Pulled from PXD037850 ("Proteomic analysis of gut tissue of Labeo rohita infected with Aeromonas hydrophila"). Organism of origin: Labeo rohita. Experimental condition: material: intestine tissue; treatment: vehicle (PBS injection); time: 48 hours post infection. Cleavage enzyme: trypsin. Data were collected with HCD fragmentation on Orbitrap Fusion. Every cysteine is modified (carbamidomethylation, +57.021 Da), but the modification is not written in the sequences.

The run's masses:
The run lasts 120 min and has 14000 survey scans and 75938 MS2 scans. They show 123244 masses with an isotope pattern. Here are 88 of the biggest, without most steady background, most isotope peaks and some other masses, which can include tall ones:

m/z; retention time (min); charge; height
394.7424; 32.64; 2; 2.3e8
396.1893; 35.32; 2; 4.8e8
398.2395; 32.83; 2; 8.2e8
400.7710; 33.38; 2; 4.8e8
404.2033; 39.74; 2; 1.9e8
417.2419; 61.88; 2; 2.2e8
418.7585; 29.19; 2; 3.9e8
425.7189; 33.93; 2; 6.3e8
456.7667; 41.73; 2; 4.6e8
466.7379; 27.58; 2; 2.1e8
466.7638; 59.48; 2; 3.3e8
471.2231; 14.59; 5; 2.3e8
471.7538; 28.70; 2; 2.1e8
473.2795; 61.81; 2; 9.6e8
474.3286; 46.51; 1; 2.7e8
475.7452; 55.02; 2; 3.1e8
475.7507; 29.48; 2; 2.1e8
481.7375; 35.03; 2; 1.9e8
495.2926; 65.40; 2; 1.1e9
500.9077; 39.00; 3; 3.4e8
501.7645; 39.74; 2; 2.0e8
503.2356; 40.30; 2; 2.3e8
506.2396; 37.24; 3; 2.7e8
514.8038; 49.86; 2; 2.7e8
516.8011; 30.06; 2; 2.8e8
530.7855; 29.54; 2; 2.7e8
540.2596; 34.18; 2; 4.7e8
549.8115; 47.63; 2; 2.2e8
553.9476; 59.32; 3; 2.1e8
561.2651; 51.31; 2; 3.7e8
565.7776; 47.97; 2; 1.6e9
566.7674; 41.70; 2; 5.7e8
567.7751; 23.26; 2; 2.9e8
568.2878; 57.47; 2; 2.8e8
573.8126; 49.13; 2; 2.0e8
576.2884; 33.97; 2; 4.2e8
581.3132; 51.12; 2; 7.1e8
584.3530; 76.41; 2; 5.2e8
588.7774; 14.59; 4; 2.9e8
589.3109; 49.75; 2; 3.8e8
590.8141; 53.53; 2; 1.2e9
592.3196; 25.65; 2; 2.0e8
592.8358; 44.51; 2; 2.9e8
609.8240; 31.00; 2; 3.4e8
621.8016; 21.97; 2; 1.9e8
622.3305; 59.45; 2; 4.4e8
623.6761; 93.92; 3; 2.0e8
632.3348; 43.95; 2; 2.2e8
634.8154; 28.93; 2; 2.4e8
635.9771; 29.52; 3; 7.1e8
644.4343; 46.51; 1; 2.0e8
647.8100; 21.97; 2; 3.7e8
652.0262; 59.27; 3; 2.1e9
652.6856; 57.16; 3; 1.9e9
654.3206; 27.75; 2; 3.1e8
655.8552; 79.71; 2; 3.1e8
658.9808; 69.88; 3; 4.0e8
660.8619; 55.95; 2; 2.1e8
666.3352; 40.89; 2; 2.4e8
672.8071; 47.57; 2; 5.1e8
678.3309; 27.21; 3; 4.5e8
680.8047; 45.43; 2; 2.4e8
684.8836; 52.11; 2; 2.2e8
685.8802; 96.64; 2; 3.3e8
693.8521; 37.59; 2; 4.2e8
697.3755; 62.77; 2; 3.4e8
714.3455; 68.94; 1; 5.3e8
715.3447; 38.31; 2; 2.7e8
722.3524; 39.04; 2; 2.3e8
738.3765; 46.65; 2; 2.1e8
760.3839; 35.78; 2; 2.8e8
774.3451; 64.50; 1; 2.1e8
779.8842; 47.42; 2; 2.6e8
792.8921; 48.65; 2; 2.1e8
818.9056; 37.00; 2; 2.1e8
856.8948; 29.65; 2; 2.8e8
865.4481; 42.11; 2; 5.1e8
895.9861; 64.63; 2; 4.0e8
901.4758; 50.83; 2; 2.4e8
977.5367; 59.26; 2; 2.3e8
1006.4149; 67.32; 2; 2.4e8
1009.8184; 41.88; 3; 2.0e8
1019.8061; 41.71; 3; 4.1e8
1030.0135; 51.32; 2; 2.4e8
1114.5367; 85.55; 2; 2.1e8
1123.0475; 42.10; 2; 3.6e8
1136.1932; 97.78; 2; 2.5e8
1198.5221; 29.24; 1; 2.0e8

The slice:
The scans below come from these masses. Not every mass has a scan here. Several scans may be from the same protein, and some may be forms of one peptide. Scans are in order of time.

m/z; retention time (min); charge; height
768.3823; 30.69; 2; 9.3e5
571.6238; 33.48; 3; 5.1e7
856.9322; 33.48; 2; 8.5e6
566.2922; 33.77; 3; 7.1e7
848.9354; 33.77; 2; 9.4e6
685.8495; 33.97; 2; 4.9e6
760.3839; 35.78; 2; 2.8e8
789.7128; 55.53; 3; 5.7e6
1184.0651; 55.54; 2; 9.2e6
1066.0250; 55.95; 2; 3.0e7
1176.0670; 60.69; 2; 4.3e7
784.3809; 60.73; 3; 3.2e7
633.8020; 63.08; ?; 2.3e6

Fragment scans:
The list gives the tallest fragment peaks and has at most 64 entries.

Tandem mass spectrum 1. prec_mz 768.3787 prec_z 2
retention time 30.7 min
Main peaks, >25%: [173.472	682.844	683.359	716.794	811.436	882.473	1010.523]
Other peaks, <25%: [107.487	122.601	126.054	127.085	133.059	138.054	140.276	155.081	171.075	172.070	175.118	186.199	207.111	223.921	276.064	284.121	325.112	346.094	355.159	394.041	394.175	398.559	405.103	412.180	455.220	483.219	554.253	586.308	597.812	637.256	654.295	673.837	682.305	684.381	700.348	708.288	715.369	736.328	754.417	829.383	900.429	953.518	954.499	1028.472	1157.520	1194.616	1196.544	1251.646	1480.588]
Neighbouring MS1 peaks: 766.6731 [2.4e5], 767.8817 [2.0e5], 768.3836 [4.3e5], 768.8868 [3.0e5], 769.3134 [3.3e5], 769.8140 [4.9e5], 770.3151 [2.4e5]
Top candidate: GNP[Oxidation]GP[Oxidation]AGAAGAP[Oxidation]GPIGAR (70%)
Protein: Collagen alpha-2(I) chain (H4Q32_006144, A0ABQ8LQA5), if the peptide is right
Annotated peaks:
175.118: y1
754.417: y8
811.436: y9
882.473: y10
953.518: y11
1010.523: y12
1194.616: y14
597.812: y14++
1251.646: y15
682.844: y16++
172.070: b2
325.112: b4-NH3
637.256: b8-NH3
708.288: b9-NH3
284.121: internal-P[Oxidation]GP[Oxidation]
355.159: internal-P[Oxidation]GP[Oxidation]A
412.180: internal-P[Oxidation]GP[Oxidation]AG
483.219: internal-P[Oxidation]GP[Oxidation]AGA

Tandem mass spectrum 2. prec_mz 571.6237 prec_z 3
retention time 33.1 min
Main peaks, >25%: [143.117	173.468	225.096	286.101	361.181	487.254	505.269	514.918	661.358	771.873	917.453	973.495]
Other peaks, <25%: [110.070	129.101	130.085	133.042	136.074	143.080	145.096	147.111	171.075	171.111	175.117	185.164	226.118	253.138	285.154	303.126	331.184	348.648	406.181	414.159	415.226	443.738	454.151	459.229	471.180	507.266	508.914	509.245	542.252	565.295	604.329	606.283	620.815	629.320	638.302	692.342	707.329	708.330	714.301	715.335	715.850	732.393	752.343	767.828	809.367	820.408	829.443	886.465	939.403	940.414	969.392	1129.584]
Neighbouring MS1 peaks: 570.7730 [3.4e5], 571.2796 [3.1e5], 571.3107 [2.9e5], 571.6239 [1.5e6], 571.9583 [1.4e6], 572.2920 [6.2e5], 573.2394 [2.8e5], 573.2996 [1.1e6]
Top candidate: no confident match

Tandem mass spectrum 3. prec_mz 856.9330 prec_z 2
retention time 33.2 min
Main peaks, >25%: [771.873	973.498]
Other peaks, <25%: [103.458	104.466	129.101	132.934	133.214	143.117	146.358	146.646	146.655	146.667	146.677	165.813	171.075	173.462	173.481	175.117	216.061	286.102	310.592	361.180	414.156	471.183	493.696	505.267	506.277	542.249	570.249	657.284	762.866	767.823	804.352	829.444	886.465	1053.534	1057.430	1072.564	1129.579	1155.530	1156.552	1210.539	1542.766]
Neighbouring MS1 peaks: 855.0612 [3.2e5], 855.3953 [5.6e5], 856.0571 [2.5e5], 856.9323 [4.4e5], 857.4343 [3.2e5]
Top candidate: GIP[Oxidation]GDQGVSGP[Oxidation]AGVKGER (35%)
Protein: Collagen alpha-2(I) chain (H4Q32_006144, A0ABQ8LQA5), if the peptide is right
Annotated peaks:
175.117: y1
361.180: y3
829.444: y8
886.465: y9
973.498: y10
1072.564: y11
1129.579: y12
771.873: y16++
762.866: y16-H2O++
143.117: a2
171.075: internal-P[Oxidation]G
286.102: internal-P[Oxidation]GD
414.156: internal-P[Oxidation]GDQ
570.249: internal-P[Oxidation]GDQGV

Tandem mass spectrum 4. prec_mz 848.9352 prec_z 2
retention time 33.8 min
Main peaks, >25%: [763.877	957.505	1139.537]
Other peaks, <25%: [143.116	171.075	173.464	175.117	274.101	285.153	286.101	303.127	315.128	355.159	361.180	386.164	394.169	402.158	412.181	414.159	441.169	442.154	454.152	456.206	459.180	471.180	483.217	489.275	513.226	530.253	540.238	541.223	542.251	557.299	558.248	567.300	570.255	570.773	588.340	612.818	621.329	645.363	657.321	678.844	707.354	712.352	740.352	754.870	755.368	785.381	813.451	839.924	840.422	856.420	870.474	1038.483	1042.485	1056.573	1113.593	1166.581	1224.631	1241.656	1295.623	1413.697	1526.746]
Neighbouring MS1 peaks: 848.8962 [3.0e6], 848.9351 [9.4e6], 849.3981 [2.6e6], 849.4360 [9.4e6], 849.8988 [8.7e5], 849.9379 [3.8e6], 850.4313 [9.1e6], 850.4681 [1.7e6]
Top candidate: GIP[Oxidation]GDQGVSGPAGVKGER (90%)
Protein: Collagen alpha-2(I) chain (H4Q32_006144, A0ABQ8LQA5)
Annotated peaks:
175.117: y1
361.180: y3
489.275: y4
588.340: y5
645.363: y6
813.451: y8
870.474: y9
957.505: y10
1056.573: y11
1113.593: y12
557.299: y12++
1241.656: y13
621.329: y13++
678.844: y14++
1413.697: y15
707.354: y15++
1526.746: y16
763.877: y16++
456.206: b5
740.352: b8
1224.631: y13-NH3
612.818: y13-NH3++
754.870: y16-H2O++
755.368: y16-NH3++
143.116: a2
839.924: precursor-H2O++
840.422: precursor-NH3++
171.075: internal-P[Oxidation]G
285.153: internal-QGV
286.101: internal-P[Oxidation]GD
414.159: internal-P[Oxidation]GDQ
471.180: internal-P[Oxidation]GDQG

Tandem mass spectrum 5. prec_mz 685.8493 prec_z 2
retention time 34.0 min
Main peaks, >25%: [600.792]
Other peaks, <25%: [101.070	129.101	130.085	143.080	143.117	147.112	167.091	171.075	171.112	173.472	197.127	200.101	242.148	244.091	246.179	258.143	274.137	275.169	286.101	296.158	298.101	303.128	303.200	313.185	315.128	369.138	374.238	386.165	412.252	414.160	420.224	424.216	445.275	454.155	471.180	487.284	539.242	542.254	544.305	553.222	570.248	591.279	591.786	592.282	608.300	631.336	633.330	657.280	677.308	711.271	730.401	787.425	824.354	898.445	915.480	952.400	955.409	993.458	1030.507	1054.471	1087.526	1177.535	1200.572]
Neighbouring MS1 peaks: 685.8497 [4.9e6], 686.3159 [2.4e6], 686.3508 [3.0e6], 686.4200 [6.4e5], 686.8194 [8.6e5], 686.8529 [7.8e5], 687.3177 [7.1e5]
Against scan 4, this peptide measures about 326.17 Da lighter. Moved by the same mass: that scan's y8 to 487.284 (y5 here), y9 to 544.305 (y6 here), y10 to 631.336 (y7 here), y11 to 730.401 (y8 here), y12 to 787.425 (y9 here).
Top candidate: GIP[Oxidation]GDQGVSGP[Oxidation]AGVK (90%)
Protein: Collagen alpha-2(I) chain (H4Q32_006144, A0ABQ8LQA5)
Annotated peaks:
147.112: y1
246.179: y2
303.200: y3
374.238: y4
487.284: y5
544.305: y6
631.336: y7
730.401: y8
787.425: y9
915.480: y10
1030.507: y11
1087.526: y12
1200.572: y13
600.792: y13++
171.112: b2
129.101: y1-H2O
130.085: y1-NH3
591.786: y13-H2O++
592.282: y13-NH3++
143.117: a2
143.080: internal-P[Oxidation]G-CO
171.075: internal-P[Oxidation]G
244.091: internal-DQ
286.101: internal-P[Oxidation]GD
414.160: internal-P[Oxidation]GDQ
471.180: internal-P[Oxidation]GDQG
570.248: internal-P[Oxidation]GDQGV
101.070: imm Q

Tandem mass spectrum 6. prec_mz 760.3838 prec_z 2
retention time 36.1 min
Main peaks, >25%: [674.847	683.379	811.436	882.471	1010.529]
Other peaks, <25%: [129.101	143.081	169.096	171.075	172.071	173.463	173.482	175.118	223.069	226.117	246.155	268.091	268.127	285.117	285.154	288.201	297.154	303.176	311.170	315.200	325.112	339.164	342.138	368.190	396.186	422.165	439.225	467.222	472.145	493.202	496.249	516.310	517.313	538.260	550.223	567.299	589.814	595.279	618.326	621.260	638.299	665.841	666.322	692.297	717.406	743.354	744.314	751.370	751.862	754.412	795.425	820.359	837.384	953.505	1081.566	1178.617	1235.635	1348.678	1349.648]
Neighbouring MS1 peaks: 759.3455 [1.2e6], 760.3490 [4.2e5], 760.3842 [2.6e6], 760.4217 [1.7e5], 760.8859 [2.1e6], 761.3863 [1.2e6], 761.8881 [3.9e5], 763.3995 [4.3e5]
Top candidate: GNP[Oxidation]GPAGAAGAP[Oxidation]GPIGAR (70%)
Protein: Collagen alpha-2(I) chain (H4Q32_006144, A0ABQ8LQA5), if the peptide is right
Annotated peaks:
175.118: y1
246.155: y2
303.176: y3
683.379: y7
754.412: y8
811.436: y9
882.471: y10
953.505: y11
1010.529: y12
1081.566: y13
1178.617: y14
589.814: y14++
1235.635: y15
618.326: y15++
1348.678: y16
674.847: y16++
172.071: b2
285.117: b3
342.138: b4
837.384: b11
268.091: b3-NH3
325.112: b4-NH3
422.165: b5-NH3
493.202: b6-NH3
550.223: b7-NH3
621.260: b8-NH3
692.297: b9-NH3
820.359: b11-NH3
751.370: precursor-H2O++
751.862: precursor-NH3++
143.081: internal-AA
169.096: internal-PA
171.075: internal-P[Oxidation]G
226.117: internal-GPA
268.127: internal-P[Oxidation]GP
297.154: internal-PAGA
339.164: internal-P[Oxidation]GPA
368.190: internal-PAGAA
396.186: internal-P[Oxidation]GPAG
467.222: internal-P[Oxidation]GPAGA

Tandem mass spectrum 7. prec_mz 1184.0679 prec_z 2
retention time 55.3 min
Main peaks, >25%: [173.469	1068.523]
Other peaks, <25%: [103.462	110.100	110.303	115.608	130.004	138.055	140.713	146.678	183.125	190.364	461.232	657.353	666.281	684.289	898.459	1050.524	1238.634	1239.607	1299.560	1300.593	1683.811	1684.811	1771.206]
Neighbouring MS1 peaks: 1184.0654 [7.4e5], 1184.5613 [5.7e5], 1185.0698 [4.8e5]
Top candidate: GEQGPSGAP[Oxidation]GFQGLP[Oxidation]GP[Oxidation]AGPVGEAGK (35%)
Protein: Collagen alpha-2(I) chain (H4Q32_006144, A0ABQ8LQA5), if the peptide is right
Annotated peaks:
461.232: y5
657.353: y7
898.459: y10
1068.523: y12
1238.634: y14
1683.811: y18
684.289: b8
1050.524: y12-H2O
666.281: b8-H2O
1684.811: y18 M+1

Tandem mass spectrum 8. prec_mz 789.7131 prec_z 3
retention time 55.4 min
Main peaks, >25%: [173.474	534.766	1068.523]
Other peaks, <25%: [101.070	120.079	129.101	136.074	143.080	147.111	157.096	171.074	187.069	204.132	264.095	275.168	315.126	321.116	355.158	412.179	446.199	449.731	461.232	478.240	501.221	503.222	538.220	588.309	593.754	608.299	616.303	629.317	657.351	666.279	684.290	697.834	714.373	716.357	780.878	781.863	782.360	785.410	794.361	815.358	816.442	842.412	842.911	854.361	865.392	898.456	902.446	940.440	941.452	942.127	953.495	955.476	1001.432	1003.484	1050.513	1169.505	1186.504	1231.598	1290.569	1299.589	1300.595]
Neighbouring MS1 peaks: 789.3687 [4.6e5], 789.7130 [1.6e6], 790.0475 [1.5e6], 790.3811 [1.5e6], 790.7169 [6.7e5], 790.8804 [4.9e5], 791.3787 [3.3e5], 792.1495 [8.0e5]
Top candidate: GEQGPSGAP[Oxidation]GFQGLP[Oxidation]GP[Oxidation]AGPVGEAGK (70%)
Protein: Collagen alpha-2(I) chain (H4Q32_006144, A0ABQ8LQA5), if the peptide is right
Annotated peaks:
147.111: y1
204.132: y2
275.168: y3
461.232: y5
657.351: y7
714.373: y8
785.410: y9
898.456: y10
449.731: y10++
955.476: y11
478.240: y11++
1068.523: y12
534.766: y12++
842.412: y18++
187.069: b2
315.126: b3
684.290: b8
854.361: b10
1001.432: b11
1186.504: b13
1299.589: b14
129.101: y1-H2O
1050.513: y12-H2O
941.452: y21-NH3++
538.220: b6-H2O
666.279: b8-H2O
143.080: internal-P[Oxidation]G-CO
157.096: internal-VG
171.074: internal-P[Oxidation]G
355.158: internal-P[Oxidation]GP[Oxidation]A
412.179: internal-EQGP
446.199: internal-P[Oxidation]GFQ
503.222: internal-P[Oxidation]GFQG
616.303: internal-P[Oxidation]GFQGL
101.070: imm Q
120.079: imm F
842.911: y18++ M+1
1300.595: b14 M+1

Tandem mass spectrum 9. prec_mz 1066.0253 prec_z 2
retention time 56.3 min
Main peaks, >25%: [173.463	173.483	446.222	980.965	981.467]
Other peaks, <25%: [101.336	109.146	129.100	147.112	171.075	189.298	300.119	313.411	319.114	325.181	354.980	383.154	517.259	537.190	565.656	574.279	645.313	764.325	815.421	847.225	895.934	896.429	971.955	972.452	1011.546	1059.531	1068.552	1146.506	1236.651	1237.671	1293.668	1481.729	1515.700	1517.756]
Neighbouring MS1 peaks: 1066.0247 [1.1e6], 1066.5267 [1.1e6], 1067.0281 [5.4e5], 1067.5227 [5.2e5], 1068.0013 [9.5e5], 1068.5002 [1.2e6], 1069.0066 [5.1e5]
Top candidate: GLP[Oxidation]GPDGNNGPAGPVGLAGAP[Oxidation]GEK (70%)
Protein: Collagen alpha-2(I) chain (H4Q32_006144, A0ABQ8LQA5), if the peptide is right
Annotated peaks:
147.112: y1
446.222: y4
517.259: y5
574.279: y6
645.313: y7
815.421: y9
1011.546: y11
1068.552: y12
1236.651: y14
1293.668: y15
895.934: y20++
980.965: y22++
129.100: y1-H2O
971.955: y22-H2O++
972.452: y22-NH3++
171.075: internal-P[Oxidation]G
300.119: internal-P[Oxidation]GE
383.154: internal-P[Oxidation]GPD
896.429: y20++ M+1
981.467: y22++ M+1

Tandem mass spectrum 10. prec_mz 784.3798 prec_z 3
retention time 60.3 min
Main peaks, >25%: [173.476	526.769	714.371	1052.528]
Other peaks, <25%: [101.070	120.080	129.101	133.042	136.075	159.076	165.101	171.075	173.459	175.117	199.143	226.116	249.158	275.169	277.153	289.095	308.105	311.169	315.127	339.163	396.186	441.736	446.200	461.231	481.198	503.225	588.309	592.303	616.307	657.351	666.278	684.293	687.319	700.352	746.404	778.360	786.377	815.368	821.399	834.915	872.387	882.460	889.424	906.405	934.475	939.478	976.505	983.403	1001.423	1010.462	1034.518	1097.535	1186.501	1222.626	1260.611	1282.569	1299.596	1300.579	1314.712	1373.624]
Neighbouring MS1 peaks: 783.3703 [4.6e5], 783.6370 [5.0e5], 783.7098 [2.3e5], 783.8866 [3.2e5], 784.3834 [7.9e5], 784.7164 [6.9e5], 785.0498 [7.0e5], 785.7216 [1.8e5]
Top candidate: GEQGPSGAP[Oxidation]GFQGLP[Oxidation]GPAGPVGEAGK (40%)
Protein: Collagen alpha-2(I) chain (H4Q32_006144, A0ABQ8LQA5), if the peptide is right
Annotated peaks:
275.169: y3
461.231: y5
657.351: y7
714.371: y8
882.460: y10
441.736: y10++
939.478: y11
1052.528: y12
526.769: y12++
1222.626: y14
315.127: b3
684.293: b8
1001.423: b11
1186.501: b13
1299.596: b14
129.101: y1-H2O
1034.518: y12-H2O
666.278: b8-H2O
1282.569: b14-NH3
159.076: a2
171.075: internal-P[Oxidation]G
226.116: internal-GPA
311.169: internal-GPVG
339.163: internal-P[Oxidation]GPA
396.186: internal-P[Oxidation]GPAG
446.200: internal-P[Oxidation]GFQ
616.307: internal-P[Oxidation]GFQGL
101.070: imm Q
120.080: imm F

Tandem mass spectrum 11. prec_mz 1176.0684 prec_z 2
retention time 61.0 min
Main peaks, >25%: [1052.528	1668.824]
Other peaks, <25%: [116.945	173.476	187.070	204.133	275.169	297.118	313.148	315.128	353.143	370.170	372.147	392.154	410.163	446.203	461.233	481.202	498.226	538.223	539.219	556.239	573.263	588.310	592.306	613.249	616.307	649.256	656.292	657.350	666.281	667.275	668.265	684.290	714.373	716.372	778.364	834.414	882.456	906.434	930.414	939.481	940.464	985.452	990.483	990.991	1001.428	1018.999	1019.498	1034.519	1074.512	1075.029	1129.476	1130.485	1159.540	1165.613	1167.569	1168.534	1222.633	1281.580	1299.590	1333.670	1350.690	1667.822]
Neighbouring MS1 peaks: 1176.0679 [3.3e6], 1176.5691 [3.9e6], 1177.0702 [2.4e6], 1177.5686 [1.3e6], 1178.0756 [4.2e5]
Top candidate: GEQGPSGAP[Oxidation]GFQGLP[Oxidation]GPAGPVGEAGK (70%)
Protein: Collagen alpha-2(I) chain (H4Q32_006144, A0ABQ8LQA5), if the peptide is right
Annotated peaks:
204.133: y2
275.169: y3
461.233: y5
657.350: y7
714.373: y8
882.456: y10
939.481: y11
1052.528: y12
1165.613: y13
1222.633: y14
1350.690: y15
1667.822: y18
834.414: y18++
990.483: y22++
1018.999: y23++
187.070: b2
315.128: b3
372.147: b4
556.239: b6
613.249: b7
684.290: b8
1001.428: b11
1129.476: b12
1299.590: b14
1034.519: y12-H2O
1333.670: y15-NH3
1074.512: y24-NH3++
297.118: b3-H2O
538.223: b6-H2O
666.281: b8-H2O
1281.580: b14-H2O
656.292: a8
313.148: internal-PSGA
370.170: internal-QGPS
446.203: internal-P[Oxidation]GFQ
616.307: internal-P[Oxidation]GFQGL
990.991: y22++ M+1
1019.498: y23++ M+1
1130.485: b12 M+1
1668.824: y18 M+1

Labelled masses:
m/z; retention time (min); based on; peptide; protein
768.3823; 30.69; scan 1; GNP[Oxidation]GP[Oxidation]AGAAGAP[Oxidation]GPIGAR (uncertain); Collagen alpha-2(I) chain (A0ABQ8LQA5), if the peptide is right
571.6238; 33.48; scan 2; unassigned; -
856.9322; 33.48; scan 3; GIP[Oxidation]GDQGVSGP[Oxidation]AGVKGER (only a guess); Collagen alpha-2(I) chain (A0ABQ8LQA5), if the peptide is right
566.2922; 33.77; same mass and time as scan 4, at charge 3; GIP[Oxidation]GDQGVSGPAGVKGER; Collagen alpha-2(I) chain (A0ABQ8LQA5)
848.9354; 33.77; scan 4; GIP[Oxidation]GDQGVSGPAGVKGER; Collagen alpha-2(I) chain (A0ABQ8LQA5)
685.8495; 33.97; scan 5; GIP[Oxidation]GDQGVSGP[Oxidation]AGVK; Collagen alpha-2(I) chain (A0ABQ8LQA5)
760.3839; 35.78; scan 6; GNP[Oxidation]GPAGAAGAP[Oxidation]GPIGAR (uncertain); Collagen alpha-2(I) chain (A0ABQ8LQA5), if the peptide is right
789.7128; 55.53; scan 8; GEQGPSGAP[Oxidation]GFQGLP[Oxidation]GP[Oxidation]AGPVGEAGK (uncertain); Collagen alpha-2(I) chain (A0ABQ8LQA5), if the peptide is right
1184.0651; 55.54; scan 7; GEQGPSGAP[Oxidation]GFQGLP[Oxidation]GP[Oxidation]AGPVGEAGK (only a guess); Collagen alpha-2(I) chain (A0ABQ8LQA5), if the peptide is right
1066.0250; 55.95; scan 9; GLP[Oxidation]GPDGNNGPAGPVGLAGAP[Oxidation]GEK (uncertain); Collagen alpha-2(I) chain (A0ABQ8LQA5), if the peptide is right
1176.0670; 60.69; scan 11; GEQGPSGAP[Oxidation]GFQGLP[Oxidation]GPAGPVGEAGK (uncertain); Collagen alpha-2(I) chain (A0ABQ8LQA5), if the peptide is right
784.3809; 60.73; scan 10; GEQGPSGAP[Oxidation]GFQGLP[Oxidation]GPAGPVGEAGK (only a guess); Collagen alpha-2(I) chain (A0ABQ8LQA5), if the peptide is right
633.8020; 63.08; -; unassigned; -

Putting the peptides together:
- Scans 4 and 5: 2 peptides of Collagen alpha-2(I) chain (H4Q32_006144, A0ABQ8LQA5). These scans cover residues 569-586 of its 1357 residues. Scans 1, 3, 6, 7, 8, 9, 10 and 11 may belong here too.